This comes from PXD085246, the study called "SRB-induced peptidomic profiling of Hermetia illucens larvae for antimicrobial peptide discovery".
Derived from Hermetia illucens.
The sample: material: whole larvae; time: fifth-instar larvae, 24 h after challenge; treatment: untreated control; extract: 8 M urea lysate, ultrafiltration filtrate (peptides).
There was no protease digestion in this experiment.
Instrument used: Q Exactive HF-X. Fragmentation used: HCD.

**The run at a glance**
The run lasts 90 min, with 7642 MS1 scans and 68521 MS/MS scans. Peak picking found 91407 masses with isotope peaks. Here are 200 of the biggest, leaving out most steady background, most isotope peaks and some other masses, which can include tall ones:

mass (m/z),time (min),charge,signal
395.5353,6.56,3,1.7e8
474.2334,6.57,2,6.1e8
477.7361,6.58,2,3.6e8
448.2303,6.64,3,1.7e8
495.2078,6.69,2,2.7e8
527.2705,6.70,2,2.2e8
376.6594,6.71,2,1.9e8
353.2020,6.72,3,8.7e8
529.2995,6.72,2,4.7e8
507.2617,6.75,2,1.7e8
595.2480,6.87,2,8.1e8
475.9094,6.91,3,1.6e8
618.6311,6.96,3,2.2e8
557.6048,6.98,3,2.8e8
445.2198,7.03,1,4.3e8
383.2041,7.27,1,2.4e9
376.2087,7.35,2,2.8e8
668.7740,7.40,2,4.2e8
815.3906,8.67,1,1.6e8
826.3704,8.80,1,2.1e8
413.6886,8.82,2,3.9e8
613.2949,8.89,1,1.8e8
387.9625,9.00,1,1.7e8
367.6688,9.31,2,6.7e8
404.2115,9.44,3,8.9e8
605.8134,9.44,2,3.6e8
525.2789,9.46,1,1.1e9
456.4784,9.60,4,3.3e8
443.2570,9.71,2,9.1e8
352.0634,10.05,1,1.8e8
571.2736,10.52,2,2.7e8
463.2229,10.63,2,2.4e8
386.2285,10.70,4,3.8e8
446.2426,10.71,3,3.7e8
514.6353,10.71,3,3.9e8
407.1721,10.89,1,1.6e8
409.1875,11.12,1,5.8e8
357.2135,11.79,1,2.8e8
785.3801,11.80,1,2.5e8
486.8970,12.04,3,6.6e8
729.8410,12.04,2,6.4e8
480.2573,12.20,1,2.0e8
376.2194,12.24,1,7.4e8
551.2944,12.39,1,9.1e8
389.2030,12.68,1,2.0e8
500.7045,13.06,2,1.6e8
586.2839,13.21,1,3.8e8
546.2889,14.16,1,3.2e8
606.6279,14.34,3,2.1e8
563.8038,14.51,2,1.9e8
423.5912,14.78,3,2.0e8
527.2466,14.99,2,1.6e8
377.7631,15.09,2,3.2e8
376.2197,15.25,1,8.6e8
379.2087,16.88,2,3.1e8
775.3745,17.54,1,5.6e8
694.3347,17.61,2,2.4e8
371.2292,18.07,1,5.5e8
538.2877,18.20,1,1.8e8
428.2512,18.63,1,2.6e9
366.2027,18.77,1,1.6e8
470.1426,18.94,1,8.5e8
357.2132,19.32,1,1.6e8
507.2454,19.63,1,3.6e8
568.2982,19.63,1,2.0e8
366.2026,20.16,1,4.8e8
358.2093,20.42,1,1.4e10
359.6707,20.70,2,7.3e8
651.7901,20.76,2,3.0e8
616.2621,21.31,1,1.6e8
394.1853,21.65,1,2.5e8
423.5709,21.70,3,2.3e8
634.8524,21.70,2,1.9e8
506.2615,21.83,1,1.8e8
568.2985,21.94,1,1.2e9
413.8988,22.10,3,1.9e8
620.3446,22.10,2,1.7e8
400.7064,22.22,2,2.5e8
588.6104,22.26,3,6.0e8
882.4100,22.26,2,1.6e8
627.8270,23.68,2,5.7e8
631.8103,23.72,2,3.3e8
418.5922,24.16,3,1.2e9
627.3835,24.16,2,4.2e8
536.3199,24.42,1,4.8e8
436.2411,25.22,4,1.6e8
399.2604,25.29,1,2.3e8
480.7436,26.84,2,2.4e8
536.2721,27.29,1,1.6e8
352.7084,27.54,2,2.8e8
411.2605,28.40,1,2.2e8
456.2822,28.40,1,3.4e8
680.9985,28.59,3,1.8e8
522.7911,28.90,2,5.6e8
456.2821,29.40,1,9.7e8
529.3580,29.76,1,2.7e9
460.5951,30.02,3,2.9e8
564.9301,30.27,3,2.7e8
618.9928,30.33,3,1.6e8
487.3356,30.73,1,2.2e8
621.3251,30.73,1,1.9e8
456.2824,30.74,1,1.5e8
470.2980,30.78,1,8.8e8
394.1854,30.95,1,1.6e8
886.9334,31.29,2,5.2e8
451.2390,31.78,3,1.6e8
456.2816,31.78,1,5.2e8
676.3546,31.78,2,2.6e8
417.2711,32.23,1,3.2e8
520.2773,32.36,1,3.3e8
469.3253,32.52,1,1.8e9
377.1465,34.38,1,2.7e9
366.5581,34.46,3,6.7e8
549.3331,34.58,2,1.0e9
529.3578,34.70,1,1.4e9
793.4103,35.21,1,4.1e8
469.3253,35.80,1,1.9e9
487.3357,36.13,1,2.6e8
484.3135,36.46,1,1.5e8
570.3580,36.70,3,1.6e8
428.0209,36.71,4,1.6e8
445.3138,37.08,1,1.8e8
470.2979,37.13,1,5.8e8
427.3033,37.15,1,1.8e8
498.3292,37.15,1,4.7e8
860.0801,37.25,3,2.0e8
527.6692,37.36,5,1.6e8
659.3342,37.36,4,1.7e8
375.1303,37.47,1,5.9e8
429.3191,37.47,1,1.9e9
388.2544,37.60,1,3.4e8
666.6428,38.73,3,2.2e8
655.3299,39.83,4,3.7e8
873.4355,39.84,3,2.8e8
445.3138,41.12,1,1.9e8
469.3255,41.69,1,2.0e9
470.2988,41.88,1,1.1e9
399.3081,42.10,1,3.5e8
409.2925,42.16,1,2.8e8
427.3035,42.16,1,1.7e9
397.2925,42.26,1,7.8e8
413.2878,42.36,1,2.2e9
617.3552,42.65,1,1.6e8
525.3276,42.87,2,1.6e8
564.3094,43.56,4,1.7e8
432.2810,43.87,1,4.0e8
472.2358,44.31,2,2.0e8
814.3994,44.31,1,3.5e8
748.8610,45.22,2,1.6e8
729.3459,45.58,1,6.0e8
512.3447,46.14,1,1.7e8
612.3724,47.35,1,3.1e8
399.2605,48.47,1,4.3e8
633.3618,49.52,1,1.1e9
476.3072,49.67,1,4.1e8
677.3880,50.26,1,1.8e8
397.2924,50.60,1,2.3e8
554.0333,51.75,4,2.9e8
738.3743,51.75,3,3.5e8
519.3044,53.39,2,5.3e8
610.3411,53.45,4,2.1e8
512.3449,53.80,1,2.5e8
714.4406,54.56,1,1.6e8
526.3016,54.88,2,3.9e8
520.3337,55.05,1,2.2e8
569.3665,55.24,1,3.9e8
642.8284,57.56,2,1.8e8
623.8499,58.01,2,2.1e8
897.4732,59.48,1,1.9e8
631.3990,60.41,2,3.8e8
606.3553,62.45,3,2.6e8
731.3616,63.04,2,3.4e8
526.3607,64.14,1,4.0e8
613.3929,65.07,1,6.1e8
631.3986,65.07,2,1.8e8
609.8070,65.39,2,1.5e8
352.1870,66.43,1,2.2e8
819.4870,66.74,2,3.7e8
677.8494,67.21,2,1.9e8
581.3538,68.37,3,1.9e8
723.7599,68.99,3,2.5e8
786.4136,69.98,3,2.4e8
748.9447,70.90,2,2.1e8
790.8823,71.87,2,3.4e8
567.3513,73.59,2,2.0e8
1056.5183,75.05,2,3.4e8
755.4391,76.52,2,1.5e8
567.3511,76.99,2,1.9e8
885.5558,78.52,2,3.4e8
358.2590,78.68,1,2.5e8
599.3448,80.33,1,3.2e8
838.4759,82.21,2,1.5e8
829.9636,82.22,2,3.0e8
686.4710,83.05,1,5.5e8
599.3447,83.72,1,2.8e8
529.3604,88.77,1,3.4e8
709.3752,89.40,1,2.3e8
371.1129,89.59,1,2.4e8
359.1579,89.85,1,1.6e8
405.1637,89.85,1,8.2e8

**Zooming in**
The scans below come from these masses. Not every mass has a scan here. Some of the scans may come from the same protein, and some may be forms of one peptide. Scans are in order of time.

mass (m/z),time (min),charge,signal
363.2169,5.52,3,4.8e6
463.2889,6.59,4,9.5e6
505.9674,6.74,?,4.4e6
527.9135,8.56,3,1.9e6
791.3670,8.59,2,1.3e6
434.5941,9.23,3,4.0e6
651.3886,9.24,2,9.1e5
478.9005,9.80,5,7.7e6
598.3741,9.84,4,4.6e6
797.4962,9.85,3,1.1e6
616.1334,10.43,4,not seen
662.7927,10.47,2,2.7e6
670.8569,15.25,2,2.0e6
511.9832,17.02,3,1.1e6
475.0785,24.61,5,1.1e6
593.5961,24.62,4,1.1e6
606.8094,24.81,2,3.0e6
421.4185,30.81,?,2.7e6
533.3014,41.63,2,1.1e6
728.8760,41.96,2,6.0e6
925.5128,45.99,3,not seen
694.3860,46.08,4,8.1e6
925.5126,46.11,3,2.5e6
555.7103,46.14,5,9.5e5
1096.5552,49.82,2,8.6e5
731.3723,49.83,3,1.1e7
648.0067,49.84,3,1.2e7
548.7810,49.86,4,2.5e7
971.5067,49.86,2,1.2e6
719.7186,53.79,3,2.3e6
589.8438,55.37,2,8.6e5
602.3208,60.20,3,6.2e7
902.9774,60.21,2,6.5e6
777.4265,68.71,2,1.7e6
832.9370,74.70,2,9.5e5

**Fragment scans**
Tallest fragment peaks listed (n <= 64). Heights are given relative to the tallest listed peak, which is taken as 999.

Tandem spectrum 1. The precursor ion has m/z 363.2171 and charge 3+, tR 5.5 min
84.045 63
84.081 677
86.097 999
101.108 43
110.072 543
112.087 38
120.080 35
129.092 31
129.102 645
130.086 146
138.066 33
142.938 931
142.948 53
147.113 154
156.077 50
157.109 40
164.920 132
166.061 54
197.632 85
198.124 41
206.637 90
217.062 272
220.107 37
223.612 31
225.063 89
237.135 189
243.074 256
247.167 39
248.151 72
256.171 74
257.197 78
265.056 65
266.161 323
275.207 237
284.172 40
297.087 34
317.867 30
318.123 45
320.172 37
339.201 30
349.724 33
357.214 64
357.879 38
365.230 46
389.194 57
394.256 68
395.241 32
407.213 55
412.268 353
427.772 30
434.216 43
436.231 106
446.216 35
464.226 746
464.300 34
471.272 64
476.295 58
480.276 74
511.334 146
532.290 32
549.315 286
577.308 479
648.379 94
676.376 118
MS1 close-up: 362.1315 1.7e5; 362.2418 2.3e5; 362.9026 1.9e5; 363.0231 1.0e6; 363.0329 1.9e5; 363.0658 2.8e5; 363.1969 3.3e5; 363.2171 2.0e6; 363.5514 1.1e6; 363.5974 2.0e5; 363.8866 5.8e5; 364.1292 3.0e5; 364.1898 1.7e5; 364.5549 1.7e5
Top candidate: RYSGLVHKK
Probability correct: 0.99
Ion assignments: 84.081 imm K-17, 86.097 imm L/I, 101.108 imm K, 110.072 imm H, 112.087 imm R-17, 129.102 y(1)-18, 130.086 y(1)-17, 147.113 y(1), 198.124 y(3)-17^2, 206.637 y(3)^2, 223.612 b(4)-18^2, 237.135 internal VH, 256.171 y(4)^2, 257.197 y(2)-18, 266.161 internal HK, 275.207 y(2), 320.172 b(2), 357.214 precursor-18^3, 365.230 internal VHK, 389.194 b(3)-18, 394.256 y(3)-18, 395.241 y(3)-17, 412.268 y(3), 436.231 a(4), 446.216 b(4)-18, 464.226 b(4), 471.272 b(8)^2, 511.334 y(4), 549.315 a(5), 577.308 b(5), 648.379 a(6), 676.376 b(6)

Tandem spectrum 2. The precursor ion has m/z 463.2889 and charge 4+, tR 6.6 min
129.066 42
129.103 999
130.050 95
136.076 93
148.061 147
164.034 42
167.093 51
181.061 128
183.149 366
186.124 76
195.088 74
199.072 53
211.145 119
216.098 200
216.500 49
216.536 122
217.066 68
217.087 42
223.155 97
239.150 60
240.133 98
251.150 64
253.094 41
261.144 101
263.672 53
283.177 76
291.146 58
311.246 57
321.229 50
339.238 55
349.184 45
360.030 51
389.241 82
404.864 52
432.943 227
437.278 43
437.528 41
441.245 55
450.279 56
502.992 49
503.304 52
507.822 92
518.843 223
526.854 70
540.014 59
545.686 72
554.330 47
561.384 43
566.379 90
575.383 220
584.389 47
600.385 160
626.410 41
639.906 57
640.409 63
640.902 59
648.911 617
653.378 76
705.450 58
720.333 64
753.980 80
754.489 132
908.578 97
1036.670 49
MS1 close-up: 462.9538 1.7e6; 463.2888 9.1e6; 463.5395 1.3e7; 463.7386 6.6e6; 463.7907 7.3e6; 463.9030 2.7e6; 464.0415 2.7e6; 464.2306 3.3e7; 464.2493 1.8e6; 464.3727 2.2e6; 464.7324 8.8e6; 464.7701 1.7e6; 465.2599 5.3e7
Top candidate: SQKPLPGKKARAAKKLE
Probability correct: 0.99
Ion assignments: 130.050 y(1)-18, 148.061 y(1), 199.072 b(2)-17, 216.098 b(2), 261.144 y(2), 283.177 internal PGK, 339.238 internal KPL, 389.241 y(3), 432.943 y(12)^3, 441.245 b(4), 502.992 y(14)^3, 507.822 y(9)^2, 545.686 y(15)^3, 554.330 b(5), 600.385 y(11)^2, 639.906 y(12)-18^2, 640.409 y(12)-18^2 isotope, 648.911 y(12)^2, 705.450 y(13)^2, 753.980 y(14)^2, 754.489 y(14)^2 isotope

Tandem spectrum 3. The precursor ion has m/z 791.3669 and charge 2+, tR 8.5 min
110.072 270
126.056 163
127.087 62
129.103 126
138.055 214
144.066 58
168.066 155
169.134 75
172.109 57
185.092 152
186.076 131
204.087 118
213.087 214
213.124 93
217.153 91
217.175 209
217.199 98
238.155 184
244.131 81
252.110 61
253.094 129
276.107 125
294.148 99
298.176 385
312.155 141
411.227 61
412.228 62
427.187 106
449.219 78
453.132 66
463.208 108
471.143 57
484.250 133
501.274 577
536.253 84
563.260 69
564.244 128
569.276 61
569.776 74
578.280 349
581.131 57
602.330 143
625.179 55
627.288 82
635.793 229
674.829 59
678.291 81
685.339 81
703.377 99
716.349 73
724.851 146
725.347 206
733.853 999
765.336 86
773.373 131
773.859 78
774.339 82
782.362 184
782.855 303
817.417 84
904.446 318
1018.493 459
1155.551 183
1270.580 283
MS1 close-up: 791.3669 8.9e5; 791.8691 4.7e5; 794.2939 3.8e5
Top candidate: DPVDHNSNTTPQRT
Probability correct: 0.99
Ion assignments: 110.072 imm H, 185.092 a(2), 213.087 b(2), 252.110 internal HN, 253.094 internal DH, 294.148 b(3)-18, 312.155 b(3), 427.187 b(4), 484.250 y(4)-17, 501.274 y(4), 563.260 internal PVDHN, 564.244 b(5), 569.276 y(10)-18^2, 569.776 y(10)-17^2, 578.280 y(10)^2, 602.330 y(5), 627.288 y(11)-17^2, 635.793 y(11)^2, 678.291 b(6), 685.339 y(12)^2, 703.377 y(6), 724.851 y(13)-18^2, 725.347 y(13)-17^2, 733.853 y(13)^2, 782.362 precursor-18^2, 782.855 precursor-17^2, 817.417 y(7), 904.446 y(8), 1018.493 y(9), 1155.551 y(10), 1270.580 y(11)

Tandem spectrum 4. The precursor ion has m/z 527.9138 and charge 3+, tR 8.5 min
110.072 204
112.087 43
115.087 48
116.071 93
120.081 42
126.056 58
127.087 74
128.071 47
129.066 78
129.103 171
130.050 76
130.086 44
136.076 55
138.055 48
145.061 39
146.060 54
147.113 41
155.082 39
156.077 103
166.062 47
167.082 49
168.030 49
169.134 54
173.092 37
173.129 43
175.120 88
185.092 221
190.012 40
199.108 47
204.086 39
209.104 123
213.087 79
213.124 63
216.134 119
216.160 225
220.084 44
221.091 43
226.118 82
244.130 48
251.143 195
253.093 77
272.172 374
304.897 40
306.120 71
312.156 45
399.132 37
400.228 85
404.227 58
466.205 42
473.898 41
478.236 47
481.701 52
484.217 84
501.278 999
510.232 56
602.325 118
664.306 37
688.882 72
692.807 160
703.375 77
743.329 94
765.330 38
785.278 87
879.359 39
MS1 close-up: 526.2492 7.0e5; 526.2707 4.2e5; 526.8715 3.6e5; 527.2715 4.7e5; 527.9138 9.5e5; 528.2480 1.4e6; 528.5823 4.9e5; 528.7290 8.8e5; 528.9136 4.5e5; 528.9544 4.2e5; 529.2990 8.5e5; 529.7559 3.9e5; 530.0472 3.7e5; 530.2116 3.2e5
Same neutral mass as scan 3, at another charge and at about the same time. Recurring here: that scan's b(2), b(3), y(4), y(5) and y(6).
Top candidate: DPVDHNSNTTPQRT
Probability correct: 0.99
Ion assignments: 110.072 imm H, 112.087 imm R-17, 185.092 a(2), 213.087 b(2), 251.143 y(4)^2, 312.156 b(3), 404.227 y(3), 466.205 internal VDHN, 481.701 b(9)-18^2, 501.278 y(4), 602.325 y(5), 703.375 y(6), 879.359 b(8)

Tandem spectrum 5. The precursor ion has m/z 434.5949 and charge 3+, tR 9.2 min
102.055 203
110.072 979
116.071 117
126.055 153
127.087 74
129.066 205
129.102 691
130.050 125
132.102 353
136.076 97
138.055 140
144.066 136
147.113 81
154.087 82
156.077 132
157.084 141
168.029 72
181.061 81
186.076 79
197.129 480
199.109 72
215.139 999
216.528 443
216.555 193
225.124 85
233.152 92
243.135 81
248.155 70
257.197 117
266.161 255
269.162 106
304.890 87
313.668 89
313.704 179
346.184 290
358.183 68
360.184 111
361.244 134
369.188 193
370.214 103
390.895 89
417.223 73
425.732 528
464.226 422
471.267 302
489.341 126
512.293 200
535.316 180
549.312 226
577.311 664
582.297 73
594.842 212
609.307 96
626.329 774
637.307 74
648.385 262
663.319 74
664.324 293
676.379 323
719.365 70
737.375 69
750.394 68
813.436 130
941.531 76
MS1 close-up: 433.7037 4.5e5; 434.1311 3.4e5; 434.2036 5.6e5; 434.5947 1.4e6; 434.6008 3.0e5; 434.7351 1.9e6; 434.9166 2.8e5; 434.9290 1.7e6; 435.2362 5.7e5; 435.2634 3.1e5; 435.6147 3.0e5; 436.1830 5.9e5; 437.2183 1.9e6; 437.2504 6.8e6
Against scan 1, the neutral mass is about 214.13 Da heavier. Recurring here: that scan's b(4), b(5), b(6) and b(8)^2. Shifted by that mass, divided by the ion's charge: that scan's y(1) to 361.244 (y(3) here), y(2) to 489.341 (y(4) here), y(3)^2 to 313.704 (y(5)^2 here).
Top candidate: RYSGLVHKKTL
Probability correct: 0.99
Ion assignments: 110.072 imm H, 132.102 y(1), 136.076 imm Y, 215.139 y(2)-18, 233.152 y(2), 313.704 y(5)^2, 361.244 y(3), 464.226 b(4), 471.267 b(8)^2, 489.341 y(4), 535.316 b(9)^2, 549.312 a(5), 577.311 b(5), 648.385 a(6), 676.379 b(6), 813.436 b(7), 941.531 b(8)

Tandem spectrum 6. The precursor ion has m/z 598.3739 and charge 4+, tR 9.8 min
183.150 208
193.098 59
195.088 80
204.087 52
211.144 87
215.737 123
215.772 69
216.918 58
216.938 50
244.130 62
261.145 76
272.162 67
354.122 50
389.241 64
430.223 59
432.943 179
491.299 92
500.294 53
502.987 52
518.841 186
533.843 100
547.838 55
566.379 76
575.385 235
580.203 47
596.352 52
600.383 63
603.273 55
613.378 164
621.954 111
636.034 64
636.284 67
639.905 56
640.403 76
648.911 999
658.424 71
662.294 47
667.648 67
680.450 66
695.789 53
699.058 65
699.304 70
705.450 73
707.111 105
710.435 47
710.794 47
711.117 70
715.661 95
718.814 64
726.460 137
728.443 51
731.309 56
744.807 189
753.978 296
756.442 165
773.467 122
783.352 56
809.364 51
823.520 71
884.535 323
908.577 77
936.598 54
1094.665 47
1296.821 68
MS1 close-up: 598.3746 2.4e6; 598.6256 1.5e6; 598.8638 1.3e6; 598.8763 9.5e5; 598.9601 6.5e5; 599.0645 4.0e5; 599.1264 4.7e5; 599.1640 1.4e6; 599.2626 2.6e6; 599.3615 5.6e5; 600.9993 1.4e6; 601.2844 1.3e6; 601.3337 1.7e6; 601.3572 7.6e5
Against scan 2, this peptide measures about 540.34 Da heavier. Shared peaks include that scan's y(2), y(3), y(11)^2, y(12)^2, y(12)^3, y(13)^2, y(14)^2 and y(14)^3. Moved by the same mass: scan 2's b(2) to 756.442 (b(7) here), b(5) to 1094.665 (b(10) here).
Top candidate: SAILRSQKPLPGKKARAAKKLE
Probability correct: 0.90
Ion assignments: 183.150 internal PL-28, 211.144 internal PL, 261.145 y(2), 272.162 b(3), 389.241 y(3), 432.943 y(12)^3, 491.299 b(9)^2, 500.294 internal RSQK, 502.987 y(14)^3, 547.838 b(10)^2, 600.383 y(11)^2, 639.905 y(12)-18^2, 640.403 y(12)-17^2, 648.911 y(12)^2, 705.450 y(13)^2, 707.111 y(19)^3, 710.794 b(20)^3, 728.443 a(7), 744.807 y(20)^3, 753.978 y(14)^2, 756.442 b(7), 884.535 b(8), 1094.665 b(10), 1296.821 y(12)

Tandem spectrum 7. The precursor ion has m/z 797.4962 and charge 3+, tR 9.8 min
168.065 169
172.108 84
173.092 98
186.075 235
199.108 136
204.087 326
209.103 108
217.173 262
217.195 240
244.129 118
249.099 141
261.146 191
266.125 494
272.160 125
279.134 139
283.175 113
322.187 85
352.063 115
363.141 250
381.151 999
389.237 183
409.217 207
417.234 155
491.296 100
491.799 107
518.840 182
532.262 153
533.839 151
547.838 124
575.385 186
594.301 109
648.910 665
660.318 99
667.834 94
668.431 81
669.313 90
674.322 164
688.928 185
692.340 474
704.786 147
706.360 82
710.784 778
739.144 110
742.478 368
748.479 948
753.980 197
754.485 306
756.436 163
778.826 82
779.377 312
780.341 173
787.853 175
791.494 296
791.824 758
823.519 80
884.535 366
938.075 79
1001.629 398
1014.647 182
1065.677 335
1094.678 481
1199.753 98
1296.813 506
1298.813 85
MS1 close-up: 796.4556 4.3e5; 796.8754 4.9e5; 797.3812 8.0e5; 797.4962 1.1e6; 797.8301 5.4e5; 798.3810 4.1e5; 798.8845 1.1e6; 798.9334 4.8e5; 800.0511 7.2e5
Same neutral mass as scan 6, at another charge and at about the same time. The peaks in common include scan 6's b(9)^2, b(10), b(10)^2, y(2), y(3), y(12), y(12)^2 and y(14)^2.
Top candidate: SAILRSQKPLPGKKARAAKKLE
Probability correct: 0.90
Ion assignments: 261.146 y(2), 272.160 b(3), 283.175 internal PGK, 389.237 y(3), 491.296 b(9)^2, 491.799 b(9)^2 isotope, 547.838 b(10)^2, 648.910 y(12)^2, 688.928 b(13)^2, 753.980 y(14)^2, 754.485 y(14)^2 isotope, 756.436 b(7), 791.494 precursor-18^3, 791.824 precursor-17^3, 884.535 b(8), 1001.629 b(19)^2, 1014.647 y(9), 1065.677 b(20)^2, 1094.678 b(10), 1199.753 y(11), 1296.813 y(12)

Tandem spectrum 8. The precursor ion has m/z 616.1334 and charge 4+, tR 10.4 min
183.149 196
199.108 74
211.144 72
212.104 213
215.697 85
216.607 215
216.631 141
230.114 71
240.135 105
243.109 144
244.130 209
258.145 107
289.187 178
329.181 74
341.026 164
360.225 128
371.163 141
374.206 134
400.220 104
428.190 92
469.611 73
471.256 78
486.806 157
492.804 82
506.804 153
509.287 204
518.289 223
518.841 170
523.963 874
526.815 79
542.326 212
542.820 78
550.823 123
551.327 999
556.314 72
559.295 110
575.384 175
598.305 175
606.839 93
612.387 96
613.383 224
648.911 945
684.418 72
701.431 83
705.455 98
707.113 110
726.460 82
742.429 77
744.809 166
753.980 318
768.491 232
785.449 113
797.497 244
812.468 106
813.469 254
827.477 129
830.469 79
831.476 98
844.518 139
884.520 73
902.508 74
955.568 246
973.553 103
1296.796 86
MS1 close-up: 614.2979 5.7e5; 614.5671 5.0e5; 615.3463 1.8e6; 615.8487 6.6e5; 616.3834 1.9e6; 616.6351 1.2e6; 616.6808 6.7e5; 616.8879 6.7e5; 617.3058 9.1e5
Relative to scan 7, the neutral mass is about 71.04 Da heavier. The peaks in common include scan 7's y(12)^2 and y(14)^2. Moved by the same mass, divided by the ion's charge: scan 7's b(7) to 827.477 (b(8) here), b(8) to 955.568 (b(9) here), b(9)^2 to 526.815 (b(10)^2 here).
Top candidate: ASAILRSQKPLPGKKARAAKKLE
Probability correct: 0.90
Ion assignments: 212.104 b(3)-18, 230.114 b(3), 526.815 b(10)^2, 612.387 b(6), 648.911 y(12)^2, 705.455 y(13)^2, 707.113 y(19)^3, 744.809 y(20)^3, 753.980 y(14)^2, 768.491 y(21)^3, 797.497 y(22)^3, 827.477 b(8), 955.568 b(9)

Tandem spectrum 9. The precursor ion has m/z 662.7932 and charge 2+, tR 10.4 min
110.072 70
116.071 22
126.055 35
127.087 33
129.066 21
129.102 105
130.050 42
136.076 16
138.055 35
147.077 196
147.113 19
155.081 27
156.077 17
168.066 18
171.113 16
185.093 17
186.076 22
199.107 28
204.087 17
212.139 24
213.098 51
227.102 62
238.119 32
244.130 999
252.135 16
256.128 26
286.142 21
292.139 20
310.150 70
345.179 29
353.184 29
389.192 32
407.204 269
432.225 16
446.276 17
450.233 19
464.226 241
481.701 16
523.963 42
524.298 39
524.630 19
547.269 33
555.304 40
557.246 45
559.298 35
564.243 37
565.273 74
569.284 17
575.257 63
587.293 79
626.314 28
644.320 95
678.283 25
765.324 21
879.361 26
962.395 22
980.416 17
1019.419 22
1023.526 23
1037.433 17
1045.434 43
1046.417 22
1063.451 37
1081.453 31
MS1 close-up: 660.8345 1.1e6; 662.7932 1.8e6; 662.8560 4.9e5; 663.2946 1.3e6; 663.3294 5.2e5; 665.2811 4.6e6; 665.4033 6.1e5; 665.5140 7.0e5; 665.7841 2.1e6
Compared with scan 3, this peptide measures about 257.15 Da lighter. Shared peaks include that scan's b(5) and b(6). Shifted by that mass: scan 3's y(4) to 244.130 (y(2) here), y(5) to 345.179 (y(3) here).
Top candidate: DPVDHNSNTTPQ
Probability correct: 0.98
Ion assignments: 110.072 imm H, 129.066 y(1)-18, 130.050 y(1)-17, 147.077 y(1), 171.113 internal TP-28, 185.093 a(2), 199.107 internal TP, 227.102 y(2)-17, 244.130 y(2), 345.179 y(3), 481.701 b(9)-18^2, 564.243 b(5), 678.283 b(6), 765.324 b(7), 879.361 b(8), 962.395 b(9)-18, 980.416 b(9), 1063.451 b(10)-18, 1081.453 b(10)

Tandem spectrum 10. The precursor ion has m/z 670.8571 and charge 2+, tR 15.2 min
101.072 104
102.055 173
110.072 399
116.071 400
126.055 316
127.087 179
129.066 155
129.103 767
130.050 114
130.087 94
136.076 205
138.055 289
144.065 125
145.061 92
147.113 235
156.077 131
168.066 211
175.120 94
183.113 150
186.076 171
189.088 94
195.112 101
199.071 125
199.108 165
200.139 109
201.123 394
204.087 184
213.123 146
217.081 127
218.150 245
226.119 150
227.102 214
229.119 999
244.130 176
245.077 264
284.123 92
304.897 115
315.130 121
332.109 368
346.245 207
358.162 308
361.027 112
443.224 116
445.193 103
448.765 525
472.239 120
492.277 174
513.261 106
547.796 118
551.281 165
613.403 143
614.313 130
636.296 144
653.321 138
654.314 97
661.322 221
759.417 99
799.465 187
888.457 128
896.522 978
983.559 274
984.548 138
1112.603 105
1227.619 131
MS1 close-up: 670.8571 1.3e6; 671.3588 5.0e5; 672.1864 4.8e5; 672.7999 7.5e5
Top candidate: IDESPEGPAVKAK
Probability correct: 0.99
Ion assignments: 102.055 imm E, 129.103 y(1)-18, 130.087 y(1)-17, 147.113 y(1), 200.139 y(2)-18, 201.123 a(2), 218.150 y(2), 226.119 internal GPA, 229.119 b(2), 284.123 internal PEG, 332.109 internal DES, 346.245 y(3), 358.162 b(3), 445.193 b(4), 448.765 y(9)^2, 492.277 y(10)^2, 547.796 y(11)-18^2, 551.281 internal PEGPAV, 613.403 y(6), 614.313 y(12)^2, 799.465 y(8), 896.522 y(9), 983.559 y(10), 1112.603 y(11), 1227.619 y(12)

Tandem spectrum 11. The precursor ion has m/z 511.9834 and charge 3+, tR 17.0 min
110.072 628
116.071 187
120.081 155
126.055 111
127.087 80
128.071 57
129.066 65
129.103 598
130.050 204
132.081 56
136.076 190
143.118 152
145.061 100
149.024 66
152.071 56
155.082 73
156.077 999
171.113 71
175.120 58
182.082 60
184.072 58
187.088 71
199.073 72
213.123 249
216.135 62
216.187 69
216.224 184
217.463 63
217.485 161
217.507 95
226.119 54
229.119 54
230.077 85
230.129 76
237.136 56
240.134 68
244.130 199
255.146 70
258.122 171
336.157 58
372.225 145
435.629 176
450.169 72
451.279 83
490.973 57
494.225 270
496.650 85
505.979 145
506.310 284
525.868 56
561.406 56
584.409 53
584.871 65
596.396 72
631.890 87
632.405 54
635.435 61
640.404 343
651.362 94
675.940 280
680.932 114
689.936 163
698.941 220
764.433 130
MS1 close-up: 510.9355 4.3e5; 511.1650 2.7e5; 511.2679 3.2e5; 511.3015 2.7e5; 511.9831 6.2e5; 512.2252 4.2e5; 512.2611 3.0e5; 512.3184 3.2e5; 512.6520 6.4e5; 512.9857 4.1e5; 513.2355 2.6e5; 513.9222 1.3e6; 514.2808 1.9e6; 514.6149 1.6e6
Top candidate: NDLIKRARLAKVH
Probability correct: 0.90
Ion assignments: 110.072 imm H, 156.077 y(1), 230.077 b(2), 237.136 y(2)-18, 255.146 y(2), 435.629 y(11)^3, 505.979 precursor-18^3, 506.310 precursor-17^3, 596.396 y(10)^2, 631.890 b(11)-17^2, 640.404 b(11)^2, 680.932 b(12)-18^2, 689.936 b(12)^2

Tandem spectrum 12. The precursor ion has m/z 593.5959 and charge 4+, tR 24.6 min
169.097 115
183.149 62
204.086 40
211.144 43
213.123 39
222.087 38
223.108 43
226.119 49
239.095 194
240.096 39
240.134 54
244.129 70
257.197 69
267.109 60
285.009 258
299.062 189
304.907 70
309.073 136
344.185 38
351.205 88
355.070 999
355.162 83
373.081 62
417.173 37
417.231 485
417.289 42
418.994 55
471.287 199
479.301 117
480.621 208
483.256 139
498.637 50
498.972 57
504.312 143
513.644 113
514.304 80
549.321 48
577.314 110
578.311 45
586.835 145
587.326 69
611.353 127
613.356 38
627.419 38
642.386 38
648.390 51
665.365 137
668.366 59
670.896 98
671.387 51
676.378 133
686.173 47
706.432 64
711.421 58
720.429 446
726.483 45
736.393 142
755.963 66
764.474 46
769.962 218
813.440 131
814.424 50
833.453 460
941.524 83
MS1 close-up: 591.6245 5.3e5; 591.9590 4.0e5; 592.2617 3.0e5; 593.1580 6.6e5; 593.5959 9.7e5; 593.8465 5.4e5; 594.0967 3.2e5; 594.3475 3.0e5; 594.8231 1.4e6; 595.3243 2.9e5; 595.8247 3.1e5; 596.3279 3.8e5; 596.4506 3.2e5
Relative to scan 5, this peptide measures about 1069.59 Da heavier. Shared peaks include scan 5's b(5), b(6), b(7) and b(8).
Top candidate: RYSGLVHKKTLGVVPAADKKGF
Probability correct: 0.99
Ion assignments: 169.097 internal PA, 223.108 y(2), 240.134 internal PAA, 244.129 internal DK, 257.197 internal KK, 351.205 y(3), 355.162 internal PAAD, 417.231 y(8)^2, 479.301 y(4), 480.621 b(13)^3, 483.256 internal PAADK, 513.644 b(14)^3, 577.314 b(5), 611.353 internal PAADKK, 642.386 b(11)^2, 665.365 y(6), 670.896 b(12)^2, 676.378 b(6), 711.421 b(13)-18^2, 720.429 b(13)^2, 736.393 y(7), 769.962 b(14)^2, 813.440 b(7), 833.453 y(8), 941.524 b(8)

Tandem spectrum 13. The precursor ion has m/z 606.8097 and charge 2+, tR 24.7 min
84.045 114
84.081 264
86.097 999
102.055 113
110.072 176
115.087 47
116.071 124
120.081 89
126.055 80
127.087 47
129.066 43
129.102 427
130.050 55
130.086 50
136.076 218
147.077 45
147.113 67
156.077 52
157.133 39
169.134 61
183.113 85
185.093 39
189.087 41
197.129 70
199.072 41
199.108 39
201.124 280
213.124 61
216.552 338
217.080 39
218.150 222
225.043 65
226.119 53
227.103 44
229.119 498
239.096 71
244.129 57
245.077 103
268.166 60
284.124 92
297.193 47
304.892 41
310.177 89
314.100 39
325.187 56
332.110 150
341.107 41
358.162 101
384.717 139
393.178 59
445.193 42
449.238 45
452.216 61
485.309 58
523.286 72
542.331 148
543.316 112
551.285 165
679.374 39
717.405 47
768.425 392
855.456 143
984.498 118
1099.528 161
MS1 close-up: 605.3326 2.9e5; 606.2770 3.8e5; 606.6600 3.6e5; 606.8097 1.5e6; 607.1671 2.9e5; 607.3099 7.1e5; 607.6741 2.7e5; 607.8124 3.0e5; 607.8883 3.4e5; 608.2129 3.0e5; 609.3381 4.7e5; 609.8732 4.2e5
Relative to scan 10, the neutral mass is about 128.09 Da lighter. Shared peaks include that scan's b(2), b(3) and b(4). Shifted by that mass, divided by the ion's charge: that scan's y(3) to 218.150 (y(2) here), y(6) to 485.309 (y(5) here), y(9) to 768.425 (y(8) here), y(9)^2 to 384.717 (y(8)^2 here), y(10) to 855.456 (y(9) here).
Top candidate: IDESPEGPAVKA
Probability correct: 0.99
Ion assignments: 84.045 imm E-18, 84.081 imm K-17, 86.097 imm L/I, 102.055 imm E, 185.093 internal SP, 189.087 internal ES-28, 199.072 internal ES-18, 199.108 internal PE-28, 201.124 a(2), 217.080 internal ES, 218.150 y(2), 226.119 internal GPA, 227.103 internal PE, 229.119 b(2), 245.077 internal DE, 268.166 internal PAV, 284.124 internal PEG, 314.100 internal DES-18, 325.187 internal GPAV, 332.110 internal DES, 358.162 b(3), 384.717 y(8)^2, 445.193 b(4), 452.216 internal PEGPA, 485.309 y(5), 542.331 y(6), 551.285 internal PEGPAV, 768.425 y(8), 855.456 y(9), 984.498 y(10), 1099.528 y(11)

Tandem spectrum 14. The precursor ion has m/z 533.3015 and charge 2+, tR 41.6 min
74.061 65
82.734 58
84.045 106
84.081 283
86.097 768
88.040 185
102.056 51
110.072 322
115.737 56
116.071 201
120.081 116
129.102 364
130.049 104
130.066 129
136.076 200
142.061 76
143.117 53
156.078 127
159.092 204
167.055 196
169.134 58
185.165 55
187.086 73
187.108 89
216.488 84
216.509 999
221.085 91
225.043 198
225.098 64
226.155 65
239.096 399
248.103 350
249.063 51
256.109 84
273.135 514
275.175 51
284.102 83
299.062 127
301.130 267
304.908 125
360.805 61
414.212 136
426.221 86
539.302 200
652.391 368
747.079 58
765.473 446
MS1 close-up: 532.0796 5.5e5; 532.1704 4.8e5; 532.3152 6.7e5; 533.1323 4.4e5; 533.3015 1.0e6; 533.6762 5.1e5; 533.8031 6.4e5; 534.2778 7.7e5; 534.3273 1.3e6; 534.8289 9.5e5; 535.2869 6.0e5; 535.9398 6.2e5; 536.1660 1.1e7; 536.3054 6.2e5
Top candidate: NWLIIRNH
Probability correct: 0.99
Ion assignments: 86.097 imm L/I, 110.072 imm H, 156.078 y(1), 159.092 imm W, 273.135 a(2), 284.102 b(2)-17, 301.130 b(2), 414.212 b(3), 426.221 y(3), 539.302 y(4), 652.391 y(5), 765.473 y(6)

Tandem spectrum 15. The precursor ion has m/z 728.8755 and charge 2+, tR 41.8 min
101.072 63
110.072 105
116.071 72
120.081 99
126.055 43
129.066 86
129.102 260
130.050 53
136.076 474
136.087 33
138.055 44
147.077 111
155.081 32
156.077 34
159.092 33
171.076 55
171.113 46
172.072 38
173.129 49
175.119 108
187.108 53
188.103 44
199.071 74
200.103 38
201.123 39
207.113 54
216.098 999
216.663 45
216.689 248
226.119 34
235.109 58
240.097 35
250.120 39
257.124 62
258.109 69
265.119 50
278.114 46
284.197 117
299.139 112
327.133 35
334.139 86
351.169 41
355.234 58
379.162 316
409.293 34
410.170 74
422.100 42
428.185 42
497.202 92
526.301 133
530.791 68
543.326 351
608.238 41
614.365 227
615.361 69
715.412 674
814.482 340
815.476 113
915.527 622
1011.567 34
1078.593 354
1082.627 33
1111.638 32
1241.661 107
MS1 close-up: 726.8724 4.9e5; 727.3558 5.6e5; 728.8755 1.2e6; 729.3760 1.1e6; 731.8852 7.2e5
Top candidate: TNYYTVTAPGTIR
Probability correct: 0.99
Ion assignments: 136.076 imm Y, 155.081 internal PG, 173.129 internal TV-28, 175.119 y(1), 188.103 a(2), 199.071 b(2)-17, 201.123 internal TV, 216.098 b(2), 226.119 internal APG, 250.120 internal NY-28, 265.119 internal YT, 278.114 internal NY, 299.139 internal YY-28, 327.133 internal YY, 351.169 a(3), 379.162 b(3), 410.170 internal YYT-18, 428.185 internal YYT, 526.301 y(5)-17, 530.791 y(10)-18^2, 543.326 y(5), 614.365 y(6), 715.412 y(7), 814.482 y(8), 915.527 y(9), 1078.593 y(10), 1241.661 y(11)

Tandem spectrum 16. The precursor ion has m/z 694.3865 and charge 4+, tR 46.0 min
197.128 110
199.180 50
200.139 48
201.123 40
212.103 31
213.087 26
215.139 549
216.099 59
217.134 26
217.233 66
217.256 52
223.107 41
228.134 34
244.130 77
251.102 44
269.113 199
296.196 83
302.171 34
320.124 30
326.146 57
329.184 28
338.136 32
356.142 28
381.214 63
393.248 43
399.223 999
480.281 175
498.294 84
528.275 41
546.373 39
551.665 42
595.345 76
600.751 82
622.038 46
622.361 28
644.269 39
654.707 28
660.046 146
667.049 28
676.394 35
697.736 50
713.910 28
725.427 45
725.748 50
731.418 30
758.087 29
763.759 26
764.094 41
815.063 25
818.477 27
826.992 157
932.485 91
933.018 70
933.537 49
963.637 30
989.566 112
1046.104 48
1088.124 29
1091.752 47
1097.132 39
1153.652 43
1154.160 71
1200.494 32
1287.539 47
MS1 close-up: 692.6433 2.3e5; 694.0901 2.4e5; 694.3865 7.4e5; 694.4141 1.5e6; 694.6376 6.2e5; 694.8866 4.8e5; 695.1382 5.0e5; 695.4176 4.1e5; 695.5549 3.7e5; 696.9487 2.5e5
Top candidate: LLKRPNIKKPFSTEPNNLTNLSSY
Probability correct: 0.90
Ion assignments: 199.180 a(2), 251.102 y(2)-18, 269.113 y(2), 326.146 internal PNN, 329.184 internal NLT, 338.136 y(3)-18, 356.142 y(3), 546.373 b(9)^2, 551.665 b(14)^3, 622.038 b(16)^3, 660.046 b(17)^3, 697.736 b(18)^3, 731.418 b(19)^3, 818.477 b(14)-17^2, 826.992 b(14)^2, 963.637 b(8), 989.566 b(17)^2, 1046.104 b(18)^2, 1088.124 b(19)-17^2, 1091.752 b(9), 1153.652 b(20)^2, 1154.160 b(20)^2 isotope

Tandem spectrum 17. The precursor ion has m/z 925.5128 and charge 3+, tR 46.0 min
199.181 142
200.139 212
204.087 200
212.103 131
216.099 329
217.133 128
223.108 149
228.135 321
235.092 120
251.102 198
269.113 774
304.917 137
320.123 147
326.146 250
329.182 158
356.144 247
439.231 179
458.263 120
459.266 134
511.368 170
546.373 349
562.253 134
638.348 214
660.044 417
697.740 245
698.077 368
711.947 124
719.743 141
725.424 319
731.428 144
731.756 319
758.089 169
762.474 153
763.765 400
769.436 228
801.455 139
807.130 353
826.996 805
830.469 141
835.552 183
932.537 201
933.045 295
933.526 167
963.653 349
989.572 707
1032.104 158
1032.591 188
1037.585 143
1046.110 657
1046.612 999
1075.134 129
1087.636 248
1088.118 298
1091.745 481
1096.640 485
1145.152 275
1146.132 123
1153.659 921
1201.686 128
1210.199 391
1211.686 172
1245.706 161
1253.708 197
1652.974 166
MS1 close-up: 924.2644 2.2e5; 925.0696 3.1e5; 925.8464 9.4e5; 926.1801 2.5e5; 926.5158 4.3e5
Same neutral mass as scan 16, in a different charge state and at about the same time. Recurring here: scan 16's b(9), b(9)^2, b(14)^2, b(17)^2, b(18)^2, b(20)^2, y(2) and y(3).
Top candidate: LLKRPNIKKPFSTEPNNLTNLSSY
Probability correct: 0.99
Ion assignments: 199.181 a(2), 200.139 internal NI-28, 212.103 internal PN, 216.099 internal TN, 228.135 internal NI, 251.102 y(2)-18, 269.113 y(2), 326.146 internal PNN, 329.182 internal NLT, 356.144 y(3), 439.231 internal PNNL, 511.368 b(4), 546.373 b(9)^2, 562.253 internal PFSTE, 711.947 b(12)^2, 762.474 b(13)^2, 826.996 b(14)^2, 835.552 b(7), 932.537 b(16)^2, 933.045 b(16)^2 isotope, 963.653 b(8), 989.572 b(17)^2, 1037.585 b(18)-17^2, 1046.110 b(18)^2, 1046.612 b(18)^2 isotope, 1087.636 b(19)-18^2, 1088.118 b(19)-17^2, 1091.745 b(9), 1096.640 b(19)^2, 1145.152 b(20)-17^2, 1153.659 b(20)^2, 1201.686 b(21)-17^2, 1210.199 b(21)^2, 1253.708 b(22)^2, 1652.974 b(14)

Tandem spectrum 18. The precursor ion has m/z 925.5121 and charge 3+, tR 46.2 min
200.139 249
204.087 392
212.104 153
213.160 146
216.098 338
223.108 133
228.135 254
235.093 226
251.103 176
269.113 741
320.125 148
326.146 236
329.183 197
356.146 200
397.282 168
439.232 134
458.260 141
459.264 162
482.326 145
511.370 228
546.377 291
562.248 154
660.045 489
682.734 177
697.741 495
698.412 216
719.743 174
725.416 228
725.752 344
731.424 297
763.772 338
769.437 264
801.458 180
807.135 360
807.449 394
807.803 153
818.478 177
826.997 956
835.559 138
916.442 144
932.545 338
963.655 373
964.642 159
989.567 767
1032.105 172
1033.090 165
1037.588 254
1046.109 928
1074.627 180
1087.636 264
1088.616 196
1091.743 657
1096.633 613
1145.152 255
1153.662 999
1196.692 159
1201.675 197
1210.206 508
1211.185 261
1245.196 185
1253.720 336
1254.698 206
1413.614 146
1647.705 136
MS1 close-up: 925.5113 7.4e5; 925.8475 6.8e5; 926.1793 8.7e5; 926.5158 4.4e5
The same precursor as scan 17 and at about the same time. The peaks in common include scan 17's b(17)^2, b(18)^2, b(19)^2, b(20)^2, b(21)^2, b(22)^2, y(2) and y(3).
Top candidate: LLKRPNIKKPFSTEPNNLTNLSSY
Probability correct: 0.99
Ion assignments: 200.139 internal NI-28, 212.104 internal PN, 216.098 internal TN, 228.135 internal NI, 251.103 y(2)-18, 269.113 y(2), 326.146 internal PNN, 329.183 internal NLT, 356.146 y(3), 439.232 internal PNNL, 482.326 b(8)^2, 511.370 b(4), 546.377 b(9)^2, 562.248 internal PFSTE, 818.478 b(14)-17^2, 826.997 b(14)^2, 835.559 b(7), 932.545 b(16)^2, 963.655 b(8), 989.567 b(17)^2, 1037.588 b(18)-17^2, 1046.109 b(18)^2, 1087.636 b(19)-18^2, 1091.743 b(9), 1096.633 b(19)^2, 1145.152 b(20)-17^2, 1153.662 b(20)^2, 1201.675 b(21)-17^2, 1210.206 b(21)^2, 1245.196 b(22)-17^2, 1253.720 b(22)^2

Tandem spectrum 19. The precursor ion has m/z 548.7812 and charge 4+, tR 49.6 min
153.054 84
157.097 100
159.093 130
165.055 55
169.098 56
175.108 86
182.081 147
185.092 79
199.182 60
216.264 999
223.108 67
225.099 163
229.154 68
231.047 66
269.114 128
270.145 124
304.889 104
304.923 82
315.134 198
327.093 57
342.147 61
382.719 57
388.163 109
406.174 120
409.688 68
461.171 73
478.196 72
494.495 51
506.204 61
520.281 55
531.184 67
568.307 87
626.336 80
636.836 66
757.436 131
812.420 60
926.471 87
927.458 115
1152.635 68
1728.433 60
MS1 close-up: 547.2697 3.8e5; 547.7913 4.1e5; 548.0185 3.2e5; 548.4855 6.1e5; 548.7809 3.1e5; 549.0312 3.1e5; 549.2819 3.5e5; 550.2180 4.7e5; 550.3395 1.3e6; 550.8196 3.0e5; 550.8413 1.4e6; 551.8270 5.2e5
Top candidate: [Acetyl]-ATTSSHLNWLIIRNHHSY
Probability correct: 0.90
Ion assignments: 159.093 imm W, 182.081 y(1), 269.114 y(2), 388.163 y(3)-18, 406.174 y(3), 520.281 y(8)^2, 568.307 y(13)^3, 626.336 y(15)^3, 926.471 y(7), 1152.635 y(9)

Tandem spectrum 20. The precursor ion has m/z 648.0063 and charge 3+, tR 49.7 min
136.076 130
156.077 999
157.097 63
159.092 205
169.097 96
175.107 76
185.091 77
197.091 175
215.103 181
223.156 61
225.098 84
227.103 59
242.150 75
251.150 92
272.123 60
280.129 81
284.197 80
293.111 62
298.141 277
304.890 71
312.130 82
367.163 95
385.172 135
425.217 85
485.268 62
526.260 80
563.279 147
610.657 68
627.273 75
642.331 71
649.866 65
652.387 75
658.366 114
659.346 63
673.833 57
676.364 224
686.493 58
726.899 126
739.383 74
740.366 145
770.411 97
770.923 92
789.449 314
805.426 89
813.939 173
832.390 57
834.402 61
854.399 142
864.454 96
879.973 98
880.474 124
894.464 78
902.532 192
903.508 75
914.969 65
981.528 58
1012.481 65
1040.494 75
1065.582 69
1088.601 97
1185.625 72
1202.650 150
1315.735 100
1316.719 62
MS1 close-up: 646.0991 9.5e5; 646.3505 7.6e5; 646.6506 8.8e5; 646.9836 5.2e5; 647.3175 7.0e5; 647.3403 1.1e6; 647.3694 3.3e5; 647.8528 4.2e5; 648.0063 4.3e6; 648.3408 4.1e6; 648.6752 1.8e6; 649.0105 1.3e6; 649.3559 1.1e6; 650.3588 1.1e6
Relative to scan 19, the neutral mass is about 250.10 Da lighter. Shifted by that mass: that scan's y(3) to 156.077 (y(1) here), y(7) to 676.364 (y(5) here), y(9) to 902.532 (y(7) here).
Top candidate: [Acetyl]-ATTSSHLNWLIIRNHH
Probability correct: 0.99
Ion assignments: 156.077 y(1), 159.092 imm W, 197.091 b(2)-18, 215.103 b(2), 223.156 internal HL-28, 225.098 internal SH, 251.150 internal HL, 298.141 b(3)-18, 312.130 internal SSH, 385.172 b(4)-18, 425.217 internal SSHL, 563.279 y(4), 627.273 b(6), 642.331 precursor-17^3, 649.866 y(10)-17^2, 658.366 y(10)^2, 659.346 y(5)-17, 676.364 y(5), 726.899 y(11)^2, 740.366 b(7), 770.411 y(12)^2, 789.449 y(6), 805.426 y(13)-17^2, 813.939 y(13)^2, 854.399 b(8), 864.454 y(14)^2, 902.532 y(7), 914.969 y(15)^2, 1012.481 a(9), 1040.494 b(9), 1088.601 y(8), 1185.625 y(9)-17, 1202.650 y(9), 1315.735 y(10)

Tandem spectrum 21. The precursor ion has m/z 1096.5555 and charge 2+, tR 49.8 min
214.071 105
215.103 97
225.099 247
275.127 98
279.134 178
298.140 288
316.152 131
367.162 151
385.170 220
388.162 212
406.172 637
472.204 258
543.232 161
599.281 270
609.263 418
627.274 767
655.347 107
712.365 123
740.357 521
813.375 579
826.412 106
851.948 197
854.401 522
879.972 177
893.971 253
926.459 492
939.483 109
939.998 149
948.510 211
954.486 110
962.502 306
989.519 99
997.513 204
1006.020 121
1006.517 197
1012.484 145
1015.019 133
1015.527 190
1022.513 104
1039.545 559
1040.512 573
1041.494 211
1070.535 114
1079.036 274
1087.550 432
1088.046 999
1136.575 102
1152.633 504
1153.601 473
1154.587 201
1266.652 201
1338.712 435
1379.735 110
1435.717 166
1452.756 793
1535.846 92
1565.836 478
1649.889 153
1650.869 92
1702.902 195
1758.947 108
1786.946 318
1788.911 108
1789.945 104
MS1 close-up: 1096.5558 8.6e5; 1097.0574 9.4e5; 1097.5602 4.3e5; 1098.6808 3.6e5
Same neutral mass as scan 19, in a different charge state and at about the same time. Recurring here: that scan's y(3), y(7) and y(9).
Top candidate: [Acetyl]-ATTSSHLNWLIIRNHHSY
Probability correct: 0.99
Ion assignments: 215.103 b(2), 225.099 internal SH, 275.127 internal HH, 298.140 b(3)-18, 316.152 b(3), 385.170 b(4)-18, 388.162 y(3)-18, 406.172 y(3), 472.204 b(5)-18, 543.232 y(4), 599.281 a(6), 609.263 b(6)-18, 627.274 b(6), 712.365 a(7), 740.357 b(7), 813.375 y(6), 826.412 a(8), 851.948 y(13)^2, 854.401 b(8), 893.971 b(15)^2, 926.459 y(7), 962.502 b(16)^2, 989.519 y(16)^2, 997.513 b(17)-17^2, 1006.020 b(17)^2, 1006.517 b(17)^2 isotope, 1022.513 y(8)-17, 1039.545 y(8), 1087.550 precursor-18^2, 1088.046 precursor-17^2, 1152.633 y(9), 1266.652 b(11), 1338.712 y(10), 1379.735 b(12), 1435.717 y(11)-17, 1452.756 y(11), 1535.846 b(13), 1565.836 y(12), 1649.889 b(14), 1702.902 y(13), 1758.947 a(15), 1786.946 b(15), 1789.945 y(14)

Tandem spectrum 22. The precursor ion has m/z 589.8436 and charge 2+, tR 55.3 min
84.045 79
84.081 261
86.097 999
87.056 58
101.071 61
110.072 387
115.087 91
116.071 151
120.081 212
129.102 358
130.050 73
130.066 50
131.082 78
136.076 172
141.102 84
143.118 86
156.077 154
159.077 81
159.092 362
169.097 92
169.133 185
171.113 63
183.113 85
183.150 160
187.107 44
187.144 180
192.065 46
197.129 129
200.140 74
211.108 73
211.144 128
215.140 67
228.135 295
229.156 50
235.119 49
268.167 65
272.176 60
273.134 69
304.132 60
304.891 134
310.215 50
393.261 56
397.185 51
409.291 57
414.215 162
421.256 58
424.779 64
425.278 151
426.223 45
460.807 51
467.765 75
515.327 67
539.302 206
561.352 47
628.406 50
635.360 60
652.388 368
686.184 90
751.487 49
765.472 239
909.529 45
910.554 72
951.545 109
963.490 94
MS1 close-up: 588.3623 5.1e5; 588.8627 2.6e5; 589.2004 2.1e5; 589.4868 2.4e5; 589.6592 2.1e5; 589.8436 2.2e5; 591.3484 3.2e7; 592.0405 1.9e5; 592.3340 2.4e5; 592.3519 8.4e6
Relative to scan 14, this peptide measures about 113.08 Da heavier. Recurring here: scan 14's y(1), y(3), y(4), y(5) and y(6). Shifted by that mass: that scan's b(2) to 414.215 (b(3) here).
Top candidate: LNWLIIRNH
Probability correct: 0.99
Ion assignments: 86.097 imm L/I, 87.056 imm N, 110.072 imm H, 156.077 y(1), 159.092 imm W, 200.140 a(2), 211.108 b(2)-17, 228.135 b(2), 397.185 b(3)-17, 414.215 b(3), 426.223 y(3), 467.765 y(7)-17^2, 539.302 y(4), 635.360 y(5)-17, 652.388 y(5), 765.472 y(6), 951.545 y(7)

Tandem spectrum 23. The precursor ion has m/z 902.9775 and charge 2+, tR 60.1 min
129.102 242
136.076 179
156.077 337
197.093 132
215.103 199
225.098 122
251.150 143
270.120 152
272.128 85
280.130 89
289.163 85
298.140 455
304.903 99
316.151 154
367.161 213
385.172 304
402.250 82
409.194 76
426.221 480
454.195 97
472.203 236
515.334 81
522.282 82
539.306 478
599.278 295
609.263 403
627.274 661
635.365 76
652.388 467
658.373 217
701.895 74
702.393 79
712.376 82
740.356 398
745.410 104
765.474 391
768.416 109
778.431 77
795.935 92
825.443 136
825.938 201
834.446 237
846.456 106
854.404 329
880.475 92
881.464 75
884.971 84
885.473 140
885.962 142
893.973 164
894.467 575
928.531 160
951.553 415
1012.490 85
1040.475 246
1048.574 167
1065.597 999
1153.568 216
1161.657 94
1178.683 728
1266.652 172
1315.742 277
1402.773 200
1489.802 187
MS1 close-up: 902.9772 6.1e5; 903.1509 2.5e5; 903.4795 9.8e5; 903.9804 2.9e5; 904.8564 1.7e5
Against scan 20, the neutral mass is about 137.06 Da lighter. The peaks in common include that scan's b(2), b(6), b(7), b(8), b(9) and y(1). Shifted by that mass: that scan's y(4) to 426.221 (y(3) here), y(5) to 539.306 (y(4) here), y(6) to 652.388 (y(5) here), y(7) to 765.474 (y(6) here), y(8) to 951.553 (y(7) here).
Top candidate: [Acetyl]-ATTSSHLNWLIIRNH
Probability correct: 0.99
Ion assignments: 156.077 y(1), 197.093 b(2)-18, 215.103 b(2), 225.098 internal SH, 251.150 internal HL, 270.120 y(2), 298.140 b(3)-18, 316.151 b(3), 385.172 b(4)-18, 409.194 y(3)-17, 426.221 y(3), 472.203 b(5)-18, 522.282 y(4)-17, 539.306 y(4), 599.278 a(6), 609.263 b(6)-18, 627.274 b(6), 635.365 y(5)-17, 652.388 y(5), 658.373 y(10)^2, 701.895 y(11)^2, 702.393 y(11)^2 isotope, 740.356 b(7), 745.410 y(12)^2, 765.474 y(6), 768.416 b(13)^2, 795.935 y(13)^2, 825.443 b(14)^2, 825.938 b(14)^2 isotope, 846.456 y(14)^2, 854.404 b(8), 893.973 precursor-18^2, 894.467 precursor-17^2, 951.553 y(7), 1012.490 a(9), 1040.475 b(9), 1048.574 y(8)-17, 1065.597 y(8), 1153.568 b(10), 1161.657 y(9)-17, 1178.683 y(9), 1266.652 b(11), 1315.742 y(10), 1402.773 y(11), 1489.802 y(12)

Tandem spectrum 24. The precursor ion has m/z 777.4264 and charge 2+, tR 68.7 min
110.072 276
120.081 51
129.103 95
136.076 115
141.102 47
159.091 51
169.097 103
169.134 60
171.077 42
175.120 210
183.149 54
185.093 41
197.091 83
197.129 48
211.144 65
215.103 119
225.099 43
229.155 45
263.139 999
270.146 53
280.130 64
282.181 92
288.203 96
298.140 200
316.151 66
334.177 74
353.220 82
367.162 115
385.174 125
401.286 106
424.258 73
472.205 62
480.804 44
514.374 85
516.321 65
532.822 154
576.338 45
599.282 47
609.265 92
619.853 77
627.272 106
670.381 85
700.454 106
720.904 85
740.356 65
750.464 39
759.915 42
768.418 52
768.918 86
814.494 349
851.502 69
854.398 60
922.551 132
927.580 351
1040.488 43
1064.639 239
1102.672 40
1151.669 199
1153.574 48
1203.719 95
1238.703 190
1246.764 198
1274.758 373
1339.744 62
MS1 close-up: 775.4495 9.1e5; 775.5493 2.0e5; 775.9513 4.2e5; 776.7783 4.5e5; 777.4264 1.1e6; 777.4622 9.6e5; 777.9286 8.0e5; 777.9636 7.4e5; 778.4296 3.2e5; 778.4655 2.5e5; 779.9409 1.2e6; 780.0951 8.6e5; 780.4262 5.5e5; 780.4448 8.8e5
Compared with scan 23, this peptide measures about 251.10 Da lighter. The peaks in common include that scan's b(2), b(3), b(6), b(7), b(8), b(9) and b(10). Moved by the same mass: scan 23's y(3) to 175.120 (y(1) here), y(4) to 288.203 (y(2) here), y(5) to 401.286 (y(3) here), y(6) to 514.374 (y(4) here), y(7) to 700.454 (y(5) here).
Top candidate: [Acetyl]-ATTSSHLNWLIIR
Probability correct: 0.99
Ion assignments: 110.072 imm H, 159.091 imm W, 175.120 y(1), 197.091 b(2)-18, 215.103 b(2), 225.099 internal SH, 288.203 y(2), 298.140 b(3)-18, 316.151 b(3), 385.174 b(4)-18, 401.286 y(3), 472.205 b(5)-18, 514.374 y(4), 532.822 y(8)^2, 576.338 y(9)^2, 599.282 a(6), 609.265 b(6)-18, 619.853 y(10)^2, 627.272 b(6), 670.381 y(11)^2, 700.454 y(5), 720.904 y(12)^2, 740.356 b(7), 768.418 precursor-18^2, 768.918 precursor-17^2, 814.494 y(6), 854.398 b(8), 927.580 y(7), 1040.488 b(9), 1064.639 y(8), 1151.669 y(9), 1153.574 b(10), 1238.703 y(10), 1339.744 y(11)

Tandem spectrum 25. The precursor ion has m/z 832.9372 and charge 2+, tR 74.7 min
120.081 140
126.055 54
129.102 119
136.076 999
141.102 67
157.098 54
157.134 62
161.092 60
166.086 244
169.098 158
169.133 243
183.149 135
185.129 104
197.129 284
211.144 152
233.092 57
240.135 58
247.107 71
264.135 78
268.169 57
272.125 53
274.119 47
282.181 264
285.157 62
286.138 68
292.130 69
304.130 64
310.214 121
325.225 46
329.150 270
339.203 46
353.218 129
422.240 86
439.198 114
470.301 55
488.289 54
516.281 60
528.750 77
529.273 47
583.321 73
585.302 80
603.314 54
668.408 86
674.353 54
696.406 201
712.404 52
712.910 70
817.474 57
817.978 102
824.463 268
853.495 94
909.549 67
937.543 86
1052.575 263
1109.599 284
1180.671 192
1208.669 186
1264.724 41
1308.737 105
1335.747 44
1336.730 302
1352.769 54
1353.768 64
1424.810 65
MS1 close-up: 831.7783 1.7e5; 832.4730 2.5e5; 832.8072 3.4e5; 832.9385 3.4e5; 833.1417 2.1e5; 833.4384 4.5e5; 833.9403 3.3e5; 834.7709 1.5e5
Top candidate: [Gln->pyro-Glu]-QRITTIQLDGVQYF
Probability correct: 0.99
Ion assignments: 120.081 imm F, 129.102 internal GV-28, 136.076 imm Y, 157.098 internal GV, 166.086 y(1), 264.135 internal QY-28, 272.125 internal DGV, 285.157 internal GVQ, 286.138 internal LDG, 292.130 internal QY, 329.150 y(2), 439.198 y(3)-18, 583.321 b(5), 668.408 a(6), 696.406 b(6), 824.463 b(7), 909.549 a(8), 937.543 b(8), 1052.575 b(9), 1109.599 b(10), 1180.671 a(11), 1208.669 b(11), 1308.737 a(12), 1336.730 b(12)

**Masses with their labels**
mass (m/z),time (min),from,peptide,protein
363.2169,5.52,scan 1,RYSGLVHKK,Large ribosomal subunit protein eL28 (A0A7R8UKU0)
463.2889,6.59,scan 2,SQKPLPGKKARAAKKLE,Large ribosomal subunit protein eL28 (A0A7R8UKU0)
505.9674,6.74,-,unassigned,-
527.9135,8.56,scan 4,DPVDHNSNTTPQRT,C-type lectin domain-containing protein (A0A7R8UWZ1)
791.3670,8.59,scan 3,DPVDHNSNTTPQRT,C-type lectin domain-containing protein (A0A7R8UWZ1)
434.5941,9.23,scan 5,RYSGLVHKKTL,Large ribosomal subunit protein eL28 (A0A7R8UKU0)
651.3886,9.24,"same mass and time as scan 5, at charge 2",RYSGLVHKKTL,Large ribosomal subunit protein eL28 (A0A7R8UKU0)
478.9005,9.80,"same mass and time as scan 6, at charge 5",SAILRSQKPLPGKKARAAKKLE,Large ribosomal subunit protein eL28 (A0A7R8UKU0)
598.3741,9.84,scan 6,SAILRSQKPLPGKKARAAKKLE,Large ribosomal subunit protein eL28 (A0A7R8UKU0)
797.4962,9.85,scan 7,SAILRSQKPLPGKKARAAKKLE,Large ribosomal subunit protein eL28 (A0A7R8UKU0)
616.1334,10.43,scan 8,ASAILRSQKPLPGKKARAAKKLE,Large ribosomal subunit protein eL28 (A0A7R8UKU0)
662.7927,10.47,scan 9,DPVDHNSNTTPQ,C-type lectin domain-containing protein (A0A7R8UWZ1)
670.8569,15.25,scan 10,IDESPEGPAVKAK,C-type lectin domain-containing protein (A0A7R8UWZ1)
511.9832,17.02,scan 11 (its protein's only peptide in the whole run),NDLIKRARLAKVH,Achaete scute target 1 (A0A7R8UP59) (rests on one peptide)
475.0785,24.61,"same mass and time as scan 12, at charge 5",RYSGLVHKKTLGVVPAADKKGF,Large ribosomal subunit protein eL28 (A0A7R8UKU0)
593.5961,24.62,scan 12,RYSGLVHKKTLGVVPAADKKGF,Large ribosomal subunit protein eL28 (A0A7R8UKU0)
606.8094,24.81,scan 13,IDESPEGPAVKA,C-type lectin domain-containing protein (A0A7R8UWZ1)
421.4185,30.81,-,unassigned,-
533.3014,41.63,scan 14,NWLIIRNH,Large ribosomal subunit protein eL28 (A0A7R8UKU0)
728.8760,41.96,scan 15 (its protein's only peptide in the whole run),TNYYTVTAPGTIR,TEP1-F (A0A7R8UGN1) (rests on one peptide)
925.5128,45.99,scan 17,LLKRPNIKKPFSTEPNNLTNLSSY,Large ribosomal subunit protein eL28 (A0A7R8UKU0)
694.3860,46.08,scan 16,LLKRPNIKKPFSTEPNNLTNLSSY,Large ribosomal subunit protein eL28 (A0A7R8UKU0)
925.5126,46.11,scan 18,LLKRPNIKKPFSTEPNNLTNLSSY,Large ribosomal subunit protein eL28 (A0A7R8UKU0)
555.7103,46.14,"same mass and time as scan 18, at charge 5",LLKRPNIKKPFSTEPNNLTNLSSY,Large ribosomal subunit protein eL28 (A0A7R8UKU0)
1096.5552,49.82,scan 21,[Acetyl]-ATTSSHLNWLIIRNHHSY,Large ribosomal subunit protein eL28 (A0A7R8UKU0)
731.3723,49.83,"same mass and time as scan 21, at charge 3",[Acetyl]-ATTSSHLNWLIIRNHHSY,Large ribosomal subunit protein eL28 (A0A7R8UKU0)
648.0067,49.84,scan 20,[Acetyl]-ATTSSHLNWLIIRNHH,Large ribosomal subunit protein eL28 (A0A7R8UKU0)
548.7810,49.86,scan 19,[Acetyl]-ATTSSHLNWLIIRNHHSY,Large ribosomal subunit protein eL28 (A0A7R8UKU0)
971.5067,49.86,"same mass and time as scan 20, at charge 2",[Acetyl]-ATTSSHLNWLIIRNHH,Large ribosomal subunit protein eL28 (A0A7R8UKU0)
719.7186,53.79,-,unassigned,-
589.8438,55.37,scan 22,LNWLIIRNH,Large ribosomal subunit protein eL28 (A0A7R8UKU0)
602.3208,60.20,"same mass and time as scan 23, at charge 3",[Acetyl]-ATTSSHLNWLIIRNH,Large ribosomal subunit protein eL28 (A0A7R8UKU0)
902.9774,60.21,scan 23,[Acetyl]-ATTSSHLNWLIIRNH,Large ribosomal subunit protein eL28 (A0A7R8UKU0)
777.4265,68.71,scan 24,[Acetyl]-ATTSSHLNWLIIR,Large ribosomal subunit protein eL28 (A0A7R8UKU0)
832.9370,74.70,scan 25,[Gln->pyro-Glu]-QRITTIQLDGVQYF,C-type lectin domain-containing protein (A0A7R8UWZ1)

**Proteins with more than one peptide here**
- Scans 1, 2, 5, 6, 7, 8, 12, 14, 16, 17, 18, 19, 20, 21, 22, 23 and 24: 13 peptides of Large ribosomal subunit protein eL28 (HERILL_LOCUS5507, A0A7R8UKU0). These scans cover residues 2-65 and 119-141 of its 141 residues.
- Scans 3, 4, 9, 10, 13 and 25: 5 peptides of C-type lectin domain-containing protein (HERILL_LOCUS11183, A0A7R8UWZ1). These scans cover residues 19-32, 126-139 and 313-325 of its 422 residues.